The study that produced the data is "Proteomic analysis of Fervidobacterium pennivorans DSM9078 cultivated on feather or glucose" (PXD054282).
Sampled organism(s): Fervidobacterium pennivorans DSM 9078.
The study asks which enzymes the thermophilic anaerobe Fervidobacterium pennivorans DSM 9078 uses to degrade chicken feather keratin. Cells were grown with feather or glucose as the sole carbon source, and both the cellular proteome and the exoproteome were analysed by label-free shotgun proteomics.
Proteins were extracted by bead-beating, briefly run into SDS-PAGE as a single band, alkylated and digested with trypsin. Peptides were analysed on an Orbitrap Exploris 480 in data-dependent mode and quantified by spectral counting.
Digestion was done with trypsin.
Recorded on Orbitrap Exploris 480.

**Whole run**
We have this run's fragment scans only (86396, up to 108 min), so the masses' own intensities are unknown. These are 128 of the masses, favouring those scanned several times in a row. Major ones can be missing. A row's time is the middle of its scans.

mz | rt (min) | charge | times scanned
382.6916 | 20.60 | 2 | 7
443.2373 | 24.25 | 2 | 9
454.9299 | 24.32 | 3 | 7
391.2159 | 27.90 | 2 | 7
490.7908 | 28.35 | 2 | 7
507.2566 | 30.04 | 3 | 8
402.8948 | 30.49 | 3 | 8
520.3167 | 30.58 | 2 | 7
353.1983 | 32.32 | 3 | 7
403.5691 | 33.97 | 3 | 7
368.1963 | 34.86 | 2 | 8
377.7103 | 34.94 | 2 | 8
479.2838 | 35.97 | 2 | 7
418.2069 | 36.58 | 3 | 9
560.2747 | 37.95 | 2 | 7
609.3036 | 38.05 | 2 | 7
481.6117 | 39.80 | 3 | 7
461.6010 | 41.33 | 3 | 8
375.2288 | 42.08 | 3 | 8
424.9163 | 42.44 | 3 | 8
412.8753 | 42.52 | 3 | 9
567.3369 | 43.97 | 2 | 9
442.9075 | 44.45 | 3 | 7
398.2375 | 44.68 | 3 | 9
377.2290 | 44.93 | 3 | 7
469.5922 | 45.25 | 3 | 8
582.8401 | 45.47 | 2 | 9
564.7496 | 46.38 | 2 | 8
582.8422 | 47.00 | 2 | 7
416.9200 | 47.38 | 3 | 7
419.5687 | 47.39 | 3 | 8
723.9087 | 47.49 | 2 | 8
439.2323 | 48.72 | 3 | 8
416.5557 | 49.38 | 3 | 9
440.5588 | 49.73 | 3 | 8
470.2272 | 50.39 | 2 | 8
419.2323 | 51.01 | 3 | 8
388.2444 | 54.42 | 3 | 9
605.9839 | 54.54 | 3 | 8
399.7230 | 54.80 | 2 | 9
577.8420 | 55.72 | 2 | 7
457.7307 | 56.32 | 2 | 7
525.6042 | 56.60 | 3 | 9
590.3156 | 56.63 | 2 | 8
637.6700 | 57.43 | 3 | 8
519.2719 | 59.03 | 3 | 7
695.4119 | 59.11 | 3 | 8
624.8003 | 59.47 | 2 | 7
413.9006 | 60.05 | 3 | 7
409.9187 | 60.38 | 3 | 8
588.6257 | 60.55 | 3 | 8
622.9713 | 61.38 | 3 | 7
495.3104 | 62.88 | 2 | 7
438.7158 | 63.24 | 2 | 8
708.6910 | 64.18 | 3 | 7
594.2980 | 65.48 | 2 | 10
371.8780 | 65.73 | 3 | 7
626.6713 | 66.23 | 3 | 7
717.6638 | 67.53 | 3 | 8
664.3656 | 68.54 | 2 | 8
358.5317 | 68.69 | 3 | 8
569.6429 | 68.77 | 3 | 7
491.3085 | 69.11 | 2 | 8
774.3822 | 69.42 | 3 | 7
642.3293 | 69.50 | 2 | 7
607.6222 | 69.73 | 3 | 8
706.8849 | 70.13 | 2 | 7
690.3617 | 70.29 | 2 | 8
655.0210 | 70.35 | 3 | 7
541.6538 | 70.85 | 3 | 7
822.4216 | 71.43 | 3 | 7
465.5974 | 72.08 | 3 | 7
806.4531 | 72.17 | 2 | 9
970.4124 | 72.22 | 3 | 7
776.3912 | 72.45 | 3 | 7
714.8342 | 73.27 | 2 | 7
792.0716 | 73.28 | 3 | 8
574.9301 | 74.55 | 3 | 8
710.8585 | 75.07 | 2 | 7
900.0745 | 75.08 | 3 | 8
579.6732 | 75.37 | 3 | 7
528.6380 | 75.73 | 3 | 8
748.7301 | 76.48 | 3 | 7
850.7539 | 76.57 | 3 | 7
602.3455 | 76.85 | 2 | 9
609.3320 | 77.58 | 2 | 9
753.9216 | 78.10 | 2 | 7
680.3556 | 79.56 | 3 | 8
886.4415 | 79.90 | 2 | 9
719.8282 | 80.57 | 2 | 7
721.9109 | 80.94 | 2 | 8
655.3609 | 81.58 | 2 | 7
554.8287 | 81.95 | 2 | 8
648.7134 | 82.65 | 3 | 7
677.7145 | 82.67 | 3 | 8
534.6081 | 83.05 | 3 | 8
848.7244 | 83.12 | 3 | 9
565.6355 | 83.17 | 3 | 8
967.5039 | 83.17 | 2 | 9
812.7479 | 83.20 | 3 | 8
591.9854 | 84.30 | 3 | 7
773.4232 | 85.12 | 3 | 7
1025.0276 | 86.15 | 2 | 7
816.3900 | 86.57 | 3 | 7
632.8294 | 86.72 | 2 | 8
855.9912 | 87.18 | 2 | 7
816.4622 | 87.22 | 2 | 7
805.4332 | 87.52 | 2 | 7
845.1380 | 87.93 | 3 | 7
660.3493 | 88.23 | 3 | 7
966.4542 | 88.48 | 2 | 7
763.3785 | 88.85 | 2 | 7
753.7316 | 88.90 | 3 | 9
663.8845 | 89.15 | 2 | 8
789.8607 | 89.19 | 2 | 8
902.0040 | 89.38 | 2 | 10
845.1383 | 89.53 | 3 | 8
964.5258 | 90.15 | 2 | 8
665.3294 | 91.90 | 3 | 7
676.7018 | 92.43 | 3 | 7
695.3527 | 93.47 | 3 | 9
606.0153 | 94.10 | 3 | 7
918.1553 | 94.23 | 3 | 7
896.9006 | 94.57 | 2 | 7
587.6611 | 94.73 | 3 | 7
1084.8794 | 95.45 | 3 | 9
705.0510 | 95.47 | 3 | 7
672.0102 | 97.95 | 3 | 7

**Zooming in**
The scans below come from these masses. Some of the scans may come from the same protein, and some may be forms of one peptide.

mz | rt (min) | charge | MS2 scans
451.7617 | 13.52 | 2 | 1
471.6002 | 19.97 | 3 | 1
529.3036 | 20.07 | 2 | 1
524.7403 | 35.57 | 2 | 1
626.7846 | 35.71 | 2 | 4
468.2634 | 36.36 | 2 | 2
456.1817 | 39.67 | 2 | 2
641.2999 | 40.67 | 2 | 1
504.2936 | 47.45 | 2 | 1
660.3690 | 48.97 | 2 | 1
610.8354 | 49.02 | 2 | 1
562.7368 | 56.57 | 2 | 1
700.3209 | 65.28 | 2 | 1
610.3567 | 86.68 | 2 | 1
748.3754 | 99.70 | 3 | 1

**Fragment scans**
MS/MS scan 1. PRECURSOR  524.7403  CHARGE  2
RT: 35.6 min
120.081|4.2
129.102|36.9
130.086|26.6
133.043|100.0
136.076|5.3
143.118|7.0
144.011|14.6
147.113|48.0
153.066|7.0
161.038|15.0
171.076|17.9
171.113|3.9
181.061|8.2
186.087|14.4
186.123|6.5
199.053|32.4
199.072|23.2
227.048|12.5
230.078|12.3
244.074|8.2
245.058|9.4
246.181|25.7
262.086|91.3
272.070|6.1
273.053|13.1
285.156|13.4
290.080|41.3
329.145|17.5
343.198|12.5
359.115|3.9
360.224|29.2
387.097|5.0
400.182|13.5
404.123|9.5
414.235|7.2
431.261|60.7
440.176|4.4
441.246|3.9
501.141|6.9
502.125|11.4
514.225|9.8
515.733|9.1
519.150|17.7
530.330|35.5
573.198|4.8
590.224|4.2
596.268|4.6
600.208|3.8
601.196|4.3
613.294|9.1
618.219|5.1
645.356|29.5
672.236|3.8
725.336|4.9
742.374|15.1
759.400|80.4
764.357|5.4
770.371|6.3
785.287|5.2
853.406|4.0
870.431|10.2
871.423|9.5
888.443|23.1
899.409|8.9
Matched peaks:
* 147.113 = y1 +K
* 246.181 = y2 +V
* 360.224 = y3 +N
* 431.261 = y4 +A
* 530.330 = y5 +V
* 645.356 = y6 +D
* 759.400 = y7 +N
* 888.443 = y8 +E
* 290.080 = b2 +C[Carbamidomethyl]E
* 404.123 = b3 +N
* 519.150 = b4 +D
* 618.219 = b5 +V
* 129.102 = y1-H2O
* 130.086 = y1-NH3
* 343.198 = y3-NH3
* 414.235 = y4-NH3
* 742.374 = y7-NH3
* 870.431 = y8-H2O
* 871.423 = y8-NH3
* 272.070 = b2-H2O
* 387.097 = b3-NH3
* 501.141 = b4-H2O
* 502.125 = b4-NH3
* 600.208 = b5-H2O
* 601.196 = b5-NH3
* 785.287 = b7-H2O
* 133.043 = a1
* 262.086 = a2
* 590.224 = a5
* 515.733 = precursor-H2O 2+
* 143.118 = internal-VA-CO
* 171.113 = internal-VA
* 186.087 = internal-AN
* 230.078 = internal-ND
* 285.156 = internal-VAN
* 329.145 = internal-NDV
* 400.182 = internal-NDVA
Leading candidate: C[Carbamidomethyl]ENDVANVK [99%]
Source protein: Sulfur relay protein TusB/DsrH (Ferpe_0827, H9UBQ0)

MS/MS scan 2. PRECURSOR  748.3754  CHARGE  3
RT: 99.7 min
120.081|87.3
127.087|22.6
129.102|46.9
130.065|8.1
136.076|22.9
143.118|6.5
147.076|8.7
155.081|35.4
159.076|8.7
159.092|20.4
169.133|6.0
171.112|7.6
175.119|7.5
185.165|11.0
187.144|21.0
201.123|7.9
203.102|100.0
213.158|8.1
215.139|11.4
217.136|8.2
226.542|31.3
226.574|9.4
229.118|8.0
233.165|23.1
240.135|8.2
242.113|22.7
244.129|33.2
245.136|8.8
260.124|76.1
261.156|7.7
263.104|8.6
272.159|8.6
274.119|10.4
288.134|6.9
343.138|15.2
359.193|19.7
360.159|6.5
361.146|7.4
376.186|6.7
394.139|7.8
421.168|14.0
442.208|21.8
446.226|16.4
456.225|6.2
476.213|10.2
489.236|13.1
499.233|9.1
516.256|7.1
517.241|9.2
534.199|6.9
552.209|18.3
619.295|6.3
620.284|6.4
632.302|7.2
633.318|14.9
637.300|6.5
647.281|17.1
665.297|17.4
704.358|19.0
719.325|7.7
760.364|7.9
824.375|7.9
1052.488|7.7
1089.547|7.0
Matched peaks:
* 261.156 = b2 +FI
* 376.186 = b3 +D
* 824.375 = b7
* 1052.488 = b9 +VE
* 171.112 = y2-H2O
* 704.358 = y6-H2O
* 233.165 = a2
* 120.081 = imm(F)
* 136.076 = imm(Y)
Leading candidate: FIDYDGLVELVEQEEKFIG [30%]; else another sequence or form [70%]
Source protein: Sulfur relay protein TusB/DsrH (Ferpe_0827, H9UBQ0), if the peptide is right

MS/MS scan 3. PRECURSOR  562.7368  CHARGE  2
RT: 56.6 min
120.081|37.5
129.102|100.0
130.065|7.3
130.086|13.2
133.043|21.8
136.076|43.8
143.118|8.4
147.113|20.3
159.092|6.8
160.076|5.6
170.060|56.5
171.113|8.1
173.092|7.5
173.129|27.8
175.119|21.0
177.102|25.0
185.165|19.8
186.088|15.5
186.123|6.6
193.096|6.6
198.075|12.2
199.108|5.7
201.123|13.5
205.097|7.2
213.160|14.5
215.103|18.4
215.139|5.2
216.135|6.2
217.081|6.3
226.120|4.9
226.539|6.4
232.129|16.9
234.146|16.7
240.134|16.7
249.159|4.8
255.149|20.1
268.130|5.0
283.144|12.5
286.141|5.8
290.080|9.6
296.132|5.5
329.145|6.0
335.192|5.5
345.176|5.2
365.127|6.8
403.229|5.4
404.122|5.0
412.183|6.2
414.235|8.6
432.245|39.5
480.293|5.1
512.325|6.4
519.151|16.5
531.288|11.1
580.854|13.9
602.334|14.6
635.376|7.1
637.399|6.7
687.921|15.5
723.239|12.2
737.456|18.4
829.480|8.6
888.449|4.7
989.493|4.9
Matched peaks:
* 232.129 = y2 +NV
* 205.097 = b2 +GF
* 365.127 = b3 +C[Carbamidomethyl]
* 723.239 = b6 +END
* 215.103 = y2-NH3
* 286.141 = y3-NH3
* 177.102 = a2
* 120.081 = imm(F)
* 133.043 = imm(C(cam))
Leading candidate: GFC[Carbamidomethyl]ENDVANV [65%]; else another sequence or form [35%]
Source protein: Sulfur relay protein TusB/DsrH (Ferpe_0827, H9UBQ0), if the peptide is right

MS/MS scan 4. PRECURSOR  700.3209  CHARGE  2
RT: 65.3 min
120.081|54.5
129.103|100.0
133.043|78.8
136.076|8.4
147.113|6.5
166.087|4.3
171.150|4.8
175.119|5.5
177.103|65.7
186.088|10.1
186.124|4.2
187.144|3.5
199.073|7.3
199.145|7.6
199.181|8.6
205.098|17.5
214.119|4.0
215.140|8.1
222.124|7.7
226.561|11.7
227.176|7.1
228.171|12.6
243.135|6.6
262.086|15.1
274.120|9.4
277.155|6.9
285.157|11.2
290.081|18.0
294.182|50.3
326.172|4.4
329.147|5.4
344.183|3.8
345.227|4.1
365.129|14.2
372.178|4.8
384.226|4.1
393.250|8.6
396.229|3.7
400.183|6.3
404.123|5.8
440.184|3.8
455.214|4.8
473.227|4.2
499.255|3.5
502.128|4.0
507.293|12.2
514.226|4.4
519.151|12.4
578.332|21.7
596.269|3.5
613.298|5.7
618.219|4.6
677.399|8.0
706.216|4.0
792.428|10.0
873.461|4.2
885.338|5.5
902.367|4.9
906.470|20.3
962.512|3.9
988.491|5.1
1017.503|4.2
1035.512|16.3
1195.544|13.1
Matched peaks:
* 166.087 = y1 +F
* 294.182 = y2 +K
* 393.250 = y3 +V
* 507.293 = y4 +N
* 578.332 = y5 +A
* 677.399 = y6 +V
* 792.428 = y7 +D
* 906.470 = y8 +N
* 1035.512 = y9 +E
* 1195.544 = y10 +C[Carbamidomethyl]
* 205.098 = b2 +GF
* 365.129 = b3 +C[Carbamidomethyl]
* 277.155 = y2-NH3
* 1017.503 = y9-H2O
* 706.216 = b6-NH3
* 177.103 = a2
* 186.088 = internal-AN
* 186.124 = internal-NV-CO
* 214.119 = internal-NV
* 228.171 = internal-VK
* 262.086 = internal-C[Carbamidomethyl]E-CO
* 285.157 = internal-VAN
* 290.081 = internal-C[Carbamidomethyl]E
* 329.147 = internal-NDV
* 384.226 = internal-VANV
* 400.183 = internal-NDVA
* 404.123 = internal-C[Carbamidomethyl]EN
* 519.151 = internal-C[Carbamidomethyl]END
* 120.081 = imm(F)
* 133.043 = imm(C(cam))
Leading candidate: GFC[Carbamidomethyl]ENDVANVKF [99%]
Source protein: Sulfur relay protein TusB/DsrH (Ferpe_0827, H9UBQ0)

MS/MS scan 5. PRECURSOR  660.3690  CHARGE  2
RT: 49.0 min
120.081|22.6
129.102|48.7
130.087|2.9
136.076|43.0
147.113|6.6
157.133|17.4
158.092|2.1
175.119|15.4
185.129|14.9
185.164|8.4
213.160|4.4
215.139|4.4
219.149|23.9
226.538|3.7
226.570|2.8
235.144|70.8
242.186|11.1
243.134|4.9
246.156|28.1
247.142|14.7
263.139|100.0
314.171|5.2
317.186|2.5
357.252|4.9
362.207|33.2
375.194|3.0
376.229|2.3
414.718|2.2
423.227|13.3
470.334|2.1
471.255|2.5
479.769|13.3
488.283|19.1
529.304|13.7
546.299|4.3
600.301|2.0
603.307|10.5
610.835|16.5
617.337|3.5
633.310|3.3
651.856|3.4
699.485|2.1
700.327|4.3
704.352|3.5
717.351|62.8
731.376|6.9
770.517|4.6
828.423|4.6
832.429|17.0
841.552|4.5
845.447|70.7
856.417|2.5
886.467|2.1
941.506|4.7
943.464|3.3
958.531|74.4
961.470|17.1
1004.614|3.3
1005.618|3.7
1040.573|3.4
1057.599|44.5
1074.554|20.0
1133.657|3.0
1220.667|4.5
Matched peaks:
* 175.119 = y1 +R
* 246.156 = y2 +A
* 488.283 = y4 +LE
* 603.307 = y5 +D
* 717.351 = y6 +N
* 845.447 = y7 +K
* 423.227 = y7 2+
* 958.531 = y8 +L
* 479.769 = y8 2+
* 1057.599 = y9 +V
* 529.304 = y9 2+
* 1220.667 = y10 +Y
* 610.835 = y10 2+
* 263.139 = b2 +VY
* 362.207 = b3 +V
* 158.092 = y1-NH3
* 471.255 = y4-NH3
* 700.327 = y6-NH3
* 828.423 = y7-NH3
* 414.718 = y7-NH3 2+
* 941.506 = y8-NH3
* 1040.573 = y9-NH3
* 235.144 = a2
* 651.856 = precursor-NH3 2+
* 185.164 = internal-VL-CO
* 213.160 = internal-VL
* 215.139 = internal-LE-CO
* 242.186 = internal-LK
* 243.134 = internal-LE
* 314.171 = internal-LEA
* 136.076 = imm(Y)
Leading candidate: VYVLKNDLEAR [99%]
Source protein: Sulfur relay protein TusB/DsrH (Ferpe_0827, H9UBQ0)

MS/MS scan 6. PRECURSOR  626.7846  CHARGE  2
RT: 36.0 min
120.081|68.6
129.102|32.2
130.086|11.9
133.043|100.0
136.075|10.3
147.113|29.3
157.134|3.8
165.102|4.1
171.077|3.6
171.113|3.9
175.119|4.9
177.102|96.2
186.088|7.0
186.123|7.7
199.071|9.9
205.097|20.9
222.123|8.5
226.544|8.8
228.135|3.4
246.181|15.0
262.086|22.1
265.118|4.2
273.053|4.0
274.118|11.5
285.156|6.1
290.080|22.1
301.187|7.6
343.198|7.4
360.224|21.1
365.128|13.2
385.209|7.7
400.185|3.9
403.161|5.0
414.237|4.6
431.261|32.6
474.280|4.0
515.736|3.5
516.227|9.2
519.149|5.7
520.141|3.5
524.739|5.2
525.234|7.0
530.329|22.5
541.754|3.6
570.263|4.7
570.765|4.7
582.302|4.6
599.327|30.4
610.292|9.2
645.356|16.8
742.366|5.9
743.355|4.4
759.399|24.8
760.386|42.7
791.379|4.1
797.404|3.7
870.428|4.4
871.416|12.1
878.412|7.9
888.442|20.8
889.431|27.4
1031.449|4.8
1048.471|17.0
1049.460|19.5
Relative to scan 4, this peptide measures about 147.07 Da lighter. Recurring here: that scan's b2 and b3. Shifted by that mass: scan 4's y2 to 147.113 (y1 here), y3 to 246.181 (y2 here), y4 to 360.224 (y3 here), y5 to 431.261 (y4 here), y6 to 530.329 (y5 here).
Matched peaks:
* 147.113 = y1 +K
* 246.181 = y2 +V
* 360.224 = y3 +N
* 431.261 = y4 +A
* 530.329 = y5 +V
* 645.356 = y6 +D
* 759.399 = y7 +N
* 888.442 = y8 +E
* 1048.471 = y9 +C[Carbamidomethyl]
* 524.739 = y9 2+
* 205.097 = b2 +GF
* 365.128 = b3 +C[Carbamidomethyl]
* 129.102 = y1-H2O
* 130.086 = y1-NH3
* 343.198 = y3-NH3
* 414.237 = y4-NH3
* 742.366 = y7-NH3
* 870.428 = y8-H2O
* 871.416 = y8-NH3
* 1031.449 = y9-NH3
* 515.736 = y9-H2O 2+
* 516.227 = y9-NH3 2+
* 177.102 = a2
* 171.113 = internal-VA
* 186.088 = internal-AN
* 262.086 = internal-C[Carbamidomethyl]E-CO
* 285.156 = internal-VAN
* 290.080 = internal-C[Carbamidomethyl]E
* 400.185 = internal-NDVA
* 519.149 = internal-C[Carbamidomethyl]END
* 120.081 = imm(F)
* 133.043 = imm(C(cam))
Leading candidate: GFC[Carbamidomethyl]ENDVANVK [99%]
Source protein: Sulfur relay protein TusB/DsrH (Ferpe_0827, H9UBQ0)

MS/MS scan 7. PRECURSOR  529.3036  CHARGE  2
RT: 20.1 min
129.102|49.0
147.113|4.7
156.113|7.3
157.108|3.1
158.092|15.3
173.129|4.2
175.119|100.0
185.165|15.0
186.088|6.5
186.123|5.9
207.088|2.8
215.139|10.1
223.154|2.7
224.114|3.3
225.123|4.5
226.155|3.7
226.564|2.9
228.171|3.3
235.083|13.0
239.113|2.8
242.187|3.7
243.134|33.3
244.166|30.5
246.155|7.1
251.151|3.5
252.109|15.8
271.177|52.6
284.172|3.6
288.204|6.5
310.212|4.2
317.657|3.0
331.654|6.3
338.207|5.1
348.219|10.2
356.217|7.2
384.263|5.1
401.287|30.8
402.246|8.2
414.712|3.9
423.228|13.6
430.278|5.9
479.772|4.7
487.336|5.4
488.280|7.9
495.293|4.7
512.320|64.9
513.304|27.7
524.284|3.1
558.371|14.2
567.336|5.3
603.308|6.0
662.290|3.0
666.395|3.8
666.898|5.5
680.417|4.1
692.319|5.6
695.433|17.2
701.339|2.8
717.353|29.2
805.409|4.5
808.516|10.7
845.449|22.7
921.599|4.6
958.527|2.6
Relative to scan 5, this peptide measures about 262.13 Da lighter. Recurring here: scan 5's y2, y4, y5, y6, y7, y7 2+, y8 and y8 2+.
Matched peaks:
* 175.119 = y1 +R
* 246.155 = y2 +A
* 488.280 = y4 +LE
* 603.308 = y5 +D
* 717.353 = y6 +N
* 845.449 = y7 +K
* 423.228 = y7 2+
* 958.527 = y8 +L
* 479.772 = y8 2+
* 157.108 = y1-H2O
* 158.092 = y1-NH3
* 414.712 = y7-NH3 2+
* 666.395 = b6-NH3
* 185.165 = a2
Leading candidate: VLKNDLEAR [99%]
Source protein: Sulfur relay protein TusB/DsrH (Ferpe_0827, H9UBQ0)

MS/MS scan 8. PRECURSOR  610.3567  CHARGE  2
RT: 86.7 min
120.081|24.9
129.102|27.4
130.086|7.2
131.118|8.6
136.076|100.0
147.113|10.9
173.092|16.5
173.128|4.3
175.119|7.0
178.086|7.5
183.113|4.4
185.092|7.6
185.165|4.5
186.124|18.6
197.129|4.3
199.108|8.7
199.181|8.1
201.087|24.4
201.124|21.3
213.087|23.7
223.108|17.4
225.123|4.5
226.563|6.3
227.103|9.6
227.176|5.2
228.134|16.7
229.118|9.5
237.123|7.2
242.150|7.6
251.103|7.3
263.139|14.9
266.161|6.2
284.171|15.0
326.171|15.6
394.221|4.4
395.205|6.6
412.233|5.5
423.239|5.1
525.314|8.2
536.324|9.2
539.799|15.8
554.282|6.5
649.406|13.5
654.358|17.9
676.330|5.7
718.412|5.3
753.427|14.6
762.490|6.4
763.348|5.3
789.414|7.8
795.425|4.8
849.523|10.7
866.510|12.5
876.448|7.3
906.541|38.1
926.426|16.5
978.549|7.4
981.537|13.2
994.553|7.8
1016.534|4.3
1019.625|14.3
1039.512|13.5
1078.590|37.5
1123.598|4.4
Matched peaks:
* 175.119 = y1 +R
* 423.239 = y3 +FT
* 536.324 = y4 +I
* 649.406 = y5 +L
* 762.490 = y6 +I
* 849.523 = y7 +S
* 906.541 = y8 +G
* 1019.625 = y9 +I
* 201.087 = b2 +AE
* 173.092 = a2
* 120.081 = imm(F)
Leading candidate: AEIGSILIFTR [99%]
Source protein: Methylated-DNA--protein-cysteine methyltransferase (Ferpe_1139, H9UCJ7)

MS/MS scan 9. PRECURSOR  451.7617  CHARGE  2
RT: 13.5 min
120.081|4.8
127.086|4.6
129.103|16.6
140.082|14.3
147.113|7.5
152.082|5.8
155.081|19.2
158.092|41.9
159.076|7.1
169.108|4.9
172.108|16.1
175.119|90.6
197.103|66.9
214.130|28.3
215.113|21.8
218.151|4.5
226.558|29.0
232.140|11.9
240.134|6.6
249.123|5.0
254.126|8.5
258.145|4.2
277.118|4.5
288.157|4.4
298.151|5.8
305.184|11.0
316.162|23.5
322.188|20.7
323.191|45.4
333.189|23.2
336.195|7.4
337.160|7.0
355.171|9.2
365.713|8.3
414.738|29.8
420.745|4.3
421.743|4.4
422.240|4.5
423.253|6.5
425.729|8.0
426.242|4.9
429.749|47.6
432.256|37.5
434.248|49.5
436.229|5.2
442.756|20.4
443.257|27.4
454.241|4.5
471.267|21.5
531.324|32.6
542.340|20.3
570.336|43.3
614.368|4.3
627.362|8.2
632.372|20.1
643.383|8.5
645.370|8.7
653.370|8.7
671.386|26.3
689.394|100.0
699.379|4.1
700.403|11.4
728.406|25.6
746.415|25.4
Matched peaks:
* 175.119 = y1 +R
* 232.140 = y2 +G
* 323.191 = y6 2+
* 258.145 = b2 +KE
* 671.386 = b6
* 336.195 = b6 2+
* 728.406 = b7 +G
* 158.092 = y1-NH3
* 214.130 = y2-H2O
* 215.113 = y2-NH3
* 471.267 = y5-H2O
* 240.134 = b2-H2O
* 653.370 = b6-H2O
* 442.756 = precursor-H2O 2+
Leading candidate: KERVSAGR [75%]; else another sequence or form [25%]
Source protein: Uncharacterized protein (Ferpe_1068, H9UCD1), if the peptide is right

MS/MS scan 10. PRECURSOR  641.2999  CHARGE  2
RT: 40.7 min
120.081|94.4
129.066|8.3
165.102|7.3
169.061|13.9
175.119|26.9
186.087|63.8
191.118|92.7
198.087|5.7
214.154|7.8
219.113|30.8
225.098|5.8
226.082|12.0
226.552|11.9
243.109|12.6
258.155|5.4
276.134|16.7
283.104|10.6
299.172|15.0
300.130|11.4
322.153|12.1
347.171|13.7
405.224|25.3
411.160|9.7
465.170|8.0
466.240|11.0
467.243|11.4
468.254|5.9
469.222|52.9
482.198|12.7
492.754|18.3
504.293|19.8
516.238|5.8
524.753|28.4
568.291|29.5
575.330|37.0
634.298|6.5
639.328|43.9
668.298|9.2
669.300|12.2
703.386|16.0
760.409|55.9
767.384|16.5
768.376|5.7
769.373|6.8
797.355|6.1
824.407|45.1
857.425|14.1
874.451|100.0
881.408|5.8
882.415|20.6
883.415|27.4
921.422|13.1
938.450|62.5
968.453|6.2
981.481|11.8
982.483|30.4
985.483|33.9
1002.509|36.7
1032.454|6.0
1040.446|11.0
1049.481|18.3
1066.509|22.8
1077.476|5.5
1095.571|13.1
Matched peaks:
* 175.119 = y1 +R
* 634.298 = y5
* 797.355 = y6 +Y
* 1040.446 = y8 +NE
* 214.154 = a2
Leading candidate: QINEYLC[Carbamidomethyl]GER [90%]
Source protein: Methylated-DNA--protein-cysteine methyltransferase (Ferpe_1139, H9UCJ7)
Looks chimeric with: GQIVNVSDGYAR, charge 2, m/z 639.83; its peaks: b2 186.087, b3 299.172, y4 466.240, y6 668.298, y8 881.408

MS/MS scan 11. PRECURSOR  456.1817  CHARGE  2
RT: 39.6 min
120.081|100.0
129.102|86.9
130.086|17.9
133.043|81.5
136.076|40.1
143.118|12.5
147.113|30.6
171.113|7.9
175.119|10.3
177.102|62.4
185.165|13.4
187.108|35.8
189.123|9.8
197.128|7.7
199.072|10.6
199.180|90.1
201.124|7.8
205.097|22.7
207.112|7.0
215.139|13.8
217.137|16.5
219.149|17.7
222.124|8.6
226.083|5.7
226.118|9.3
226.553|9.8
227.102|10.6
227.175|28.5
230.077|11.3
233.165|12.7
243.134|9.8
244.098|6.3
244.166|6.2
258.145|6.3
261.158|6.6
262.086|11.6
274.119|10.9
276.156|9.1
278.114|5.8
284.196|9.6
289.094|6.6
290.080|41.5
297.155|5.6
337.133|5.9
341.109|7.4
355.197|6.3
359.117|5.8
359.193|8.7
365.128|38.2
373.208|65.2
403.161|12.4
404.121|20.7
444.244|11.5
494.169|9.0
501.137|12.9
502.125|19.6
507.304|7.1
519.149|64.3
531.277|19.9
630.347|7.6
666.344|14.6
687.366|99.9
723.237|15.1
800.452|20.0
Matched peaks: no assignments
Leading candidate: no reliable match

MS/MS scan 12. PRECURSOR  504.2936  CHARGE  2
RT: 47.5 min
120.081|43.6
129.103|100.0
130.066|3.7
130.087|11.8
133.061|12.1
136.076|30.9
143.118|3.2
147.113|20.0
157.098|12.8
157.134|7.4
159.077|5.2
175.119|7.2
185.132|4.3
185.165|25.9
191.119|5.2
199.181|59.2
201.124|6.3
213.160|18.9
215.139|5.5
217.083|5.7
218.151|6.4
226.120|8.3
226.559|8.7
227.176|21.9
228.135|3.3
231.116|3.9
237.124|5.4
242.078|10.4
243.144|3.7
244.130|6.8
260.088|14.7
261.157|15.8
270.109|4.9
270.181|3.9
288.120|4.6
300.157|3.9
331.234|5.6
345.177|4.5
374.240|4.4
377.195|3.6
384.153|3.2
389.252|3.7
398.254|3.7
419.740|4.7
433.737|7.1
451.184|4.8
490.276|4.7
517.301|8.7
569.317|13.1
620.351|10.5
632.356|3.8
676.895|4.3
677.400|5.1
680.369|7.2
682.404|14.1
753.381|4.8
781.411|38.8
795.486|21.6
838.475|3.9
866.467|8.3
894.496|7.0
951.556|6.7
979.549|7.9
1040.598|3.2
Matched peaks:
* 147.113 = y1 +K
* 218.151 = y2 +A
* 331.234 = y3 +L
* 517.301 = y5 +GE
* 680.369 = y6 +Y
* 781.411 = y7 +T
* 894.496 = y8 +I
* 227.176 = b2 +II
* 129.103 = y1-H2O
* 130.087 = y1-NH3
* 201.124 = y2-NH3
* 199.181 = a2
* 300.157 = internal-GEL
* 451.184 = internal-TYGE
* 136.076 = imm(Y)
Leading candidate: IITYGELAK [99%]
Source protein: Methylated-DNA--protein-cysteine methyltransferase (Ferpe_1139, H9UCJ7)

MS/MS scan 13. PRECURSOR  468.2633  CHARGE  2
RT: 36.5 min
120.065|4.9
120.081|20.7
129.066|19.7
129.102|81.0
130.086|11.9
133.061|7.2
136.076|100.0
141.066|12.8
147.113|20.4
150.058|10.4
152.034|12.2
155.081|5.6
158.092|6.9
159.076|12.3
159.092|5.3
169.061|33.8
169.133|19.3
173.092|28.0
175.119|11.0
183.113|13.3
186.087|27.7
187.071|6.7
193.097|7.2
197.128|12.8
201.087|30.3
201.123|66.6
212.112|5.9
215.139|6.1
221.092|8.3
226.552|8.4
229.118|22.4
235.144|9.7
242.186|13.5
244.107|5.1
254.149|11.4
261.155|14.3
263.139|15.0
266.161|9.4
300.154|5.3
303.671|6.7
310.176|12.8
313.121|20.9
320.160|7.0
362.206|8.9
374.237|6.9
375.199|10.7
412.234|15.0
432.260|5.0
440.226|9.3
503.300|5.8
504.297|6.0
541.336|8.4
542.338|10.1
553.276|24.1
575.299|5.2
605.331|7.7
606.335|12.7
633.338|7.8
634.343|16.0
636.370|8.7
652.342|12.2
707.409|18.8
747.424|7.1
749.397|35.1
Matched peaks:
* 133.061 = y1 +N
* 261.155 = y2 +K
* 374.237 = y3 +L
* 636.370 = y5 +YV
* 201.087 = b2 +AE
* 300.154 = b3 +V
* 310.176 = y5-NH3 2+
* 173.092 = a2
* 362.206 = internal-VYV
* 136.076 = imm(Y)
Leading candidate: AEVYVLKN [40%]; else another sequence or form [60%]
Source protein: Sulfur relay protein TusB/DsrH (Ferpe_0827, H9UBQ0), if the peptide is right

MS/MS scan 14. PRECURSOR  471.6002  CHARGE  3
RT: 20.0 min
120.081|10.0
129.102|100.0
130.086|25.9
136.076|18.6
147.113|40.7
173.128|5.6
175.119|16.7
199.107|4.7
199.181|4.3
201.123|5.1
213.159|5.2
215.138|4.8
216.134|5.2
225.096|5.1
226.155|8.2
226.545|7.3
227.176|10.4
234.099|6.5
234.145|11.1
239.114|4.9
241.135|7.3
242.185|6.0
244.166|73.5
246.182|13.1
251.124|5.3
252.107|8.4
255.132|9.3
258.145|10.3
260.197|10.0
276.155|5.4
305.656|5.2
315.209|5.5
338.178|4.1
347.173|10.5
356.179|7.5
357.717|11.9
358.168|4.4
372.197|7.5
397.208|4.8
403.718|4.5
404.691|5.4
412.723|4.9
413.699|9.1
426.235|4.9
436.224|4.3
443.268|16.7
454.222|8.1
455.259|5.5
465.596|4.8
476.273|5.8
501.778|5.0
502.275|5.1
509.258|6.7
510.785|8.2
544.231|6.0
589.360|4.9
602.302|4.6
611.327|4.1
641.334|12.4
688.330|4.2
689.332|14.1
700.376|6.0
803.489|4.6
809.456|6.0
Matched peaks: no assignments
Leading candidate: unidentified

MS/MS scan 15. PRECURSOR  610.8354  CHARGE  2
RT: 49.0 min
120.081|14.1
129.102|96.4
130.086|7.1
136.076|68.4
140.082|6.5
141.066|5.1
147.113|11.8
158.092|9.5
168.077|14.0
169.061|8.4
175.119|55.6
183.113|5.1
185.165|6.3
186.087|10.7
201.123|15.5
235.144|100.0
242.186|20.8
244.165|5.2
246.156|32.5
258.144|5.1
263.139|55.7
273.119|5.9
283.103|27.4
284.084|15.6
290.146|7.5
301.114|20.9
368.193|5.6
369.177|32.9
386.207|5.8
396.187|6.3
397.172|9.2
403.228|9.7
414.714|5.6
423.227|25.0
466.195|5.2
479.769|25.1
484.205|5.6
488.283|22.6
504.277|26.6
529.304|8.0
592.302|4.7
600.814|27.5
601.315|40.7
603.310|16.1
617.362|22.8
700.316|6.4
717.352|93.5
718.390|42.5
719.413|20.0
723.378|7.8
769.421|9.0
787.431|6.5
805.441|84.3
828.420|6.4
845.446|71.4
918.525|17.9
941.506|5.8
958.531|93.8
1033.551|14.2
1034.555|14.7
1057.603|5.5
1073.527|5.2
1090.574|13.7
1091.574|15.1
Compared with scan 5, the neutral mass is about 99.07 Da lighter. Shared peaks include scan 5's y5, y6, y7, y7 2+, y8, y8 2+, y9 and y9 2+. Shifted by that mass: that scan's b3 to 263.139 (b2 here).
Matched peaks:
* 175.119 = y1 +R
* 246.156 = y2 +A
* 488.283 = y4 +LE
* 603.310 = y5 +D
* 717.352 = y6 +N
* 845.446 = y7 +K
* 423.227 = y7 2+
* 958.531 = y8 +L
* 479.769 = y8 2+
* 1057.603 = y9 +V
* 529.304 = y9 2+
* 263.139 = b2 +YV
* 158.092 = y1-NH3
* 828.420 = y7-NH3
* 414.714 = y7-NH3 2+
* 941.506 = y8-NH3
* 235.144 = a2
* 242.186 = internal-LK
* 136.076 = imm(Y)
Leading candidate: YVLKNDLEAR [99%]
Source protein: Sulfur relay protein TusB/DsrH (Ferpe_0827, H9UBQ0)

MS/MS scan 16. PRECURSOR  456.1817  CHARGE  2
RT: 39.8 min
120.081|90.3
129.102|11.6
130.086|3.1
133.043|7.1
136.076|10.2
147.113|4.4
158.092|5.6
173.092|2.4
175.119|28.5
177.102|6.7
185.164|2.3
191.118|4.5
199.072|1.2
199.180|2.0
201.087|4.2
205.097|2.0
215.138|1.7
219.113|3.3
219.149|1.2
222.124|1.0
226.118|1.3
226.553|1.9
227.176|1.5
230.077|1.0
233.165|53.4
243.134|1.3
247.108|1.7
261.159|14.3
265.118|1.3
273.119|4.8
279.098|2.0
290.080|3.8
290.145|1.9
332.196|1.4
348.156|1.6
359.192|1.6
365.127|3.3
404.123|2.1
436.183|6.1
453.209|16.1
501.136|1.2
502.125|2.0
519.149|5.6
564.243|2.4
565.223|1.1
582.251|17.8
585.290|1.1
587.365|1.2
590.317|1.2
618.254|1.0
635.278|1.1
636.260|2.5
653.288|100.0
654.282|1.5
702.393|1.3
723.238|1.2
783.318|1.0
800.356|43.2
Matched peaks: no assignments
Leading candidate: unassigned

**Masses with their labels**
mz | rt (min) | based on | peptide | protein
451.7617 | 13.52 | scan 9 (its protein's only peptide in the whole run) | KERVSAGR (uncertain) | Uncharacterized protein (H9UCD1), if the peptide is right (rests on one peptide)
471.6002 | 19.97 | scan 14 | unknown | -
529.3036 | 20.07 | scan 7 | VLKNDLEAR | Sulfur relay protein TusB/DsrH (H9UBQ0)
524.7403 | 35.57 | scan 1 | C[Carbamidomethyl]ENDVANVK | Sulfur relay protein TusB/DsrH (H9UBQ0)
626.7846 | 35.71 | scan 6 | GFC[Carbamidomethyl]ENDVANVK | Sulfur relay protein TusB/DsrH (H9UBQ0)
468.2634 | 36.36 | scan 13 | AEVYVLKN (only a guess) | Sulfur relay protein TusB/DsrH (H9UBQ0), if the peptide is right
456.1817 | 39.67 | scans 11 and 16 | unknown | -
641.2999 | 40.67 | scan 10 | QINEYLC[Carbamidomethyl]GER | Methylated-DNA--protein-cysteine methyltransferase (H9UCJ7)
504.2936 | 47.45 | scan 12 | IITYGELAK | Methylated-DNA--protein-cysteine methyltransferase (H9UCJ7)
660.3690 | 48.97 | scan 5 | VYVLKNDLEAR | Sulfur relay protein TusB/DsrH (H9UBQ0)
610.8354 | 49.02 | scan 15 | YVLKNDLEAR | Sulfur relay protein TusB/DsrH (H9UBQ0)
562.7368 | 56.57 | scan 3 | GFC[Carbamidomethyl]ENDVANV (uncertain) | Sulfur relay protein TusB/DsrH (H9UBQ0), if the peptide is right
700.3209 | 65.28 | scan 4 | GFC[Carbamidomethyl]ENDVANVKF | Sulfur relay protein TusB/DsrH (H9UBQ0)
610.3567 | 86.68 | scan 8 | AEIGSILIFTR | Methylated-DNA--protein-cysteine methyltransferase (H9UCJ7)
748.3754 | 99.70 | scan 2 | FIDYDGLVELVEQEEKFIG (only a guess) | Sulfur relay protein TusB/DsrH (H9UBQ0), if the peptide is right

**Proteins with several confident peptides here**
- Scans 1, 4, 5, 6, 7 and 15: 6 peptides of Sulfur relay protein TusB/DsrH (Ferpe_0827, H9UBQ0). These scans cover residues 51-73 of its 91 residues. Scans 2, 3 and 13 may belong here too.
- Scans 8, 10 and 12: 3 peptides of Methylated-DNA--protein-cysteine methyltransferase (Ferpe_1139, H9UCJ7). These scans cover residues 11-21, 46-55 and 86-94 of its 152 residues.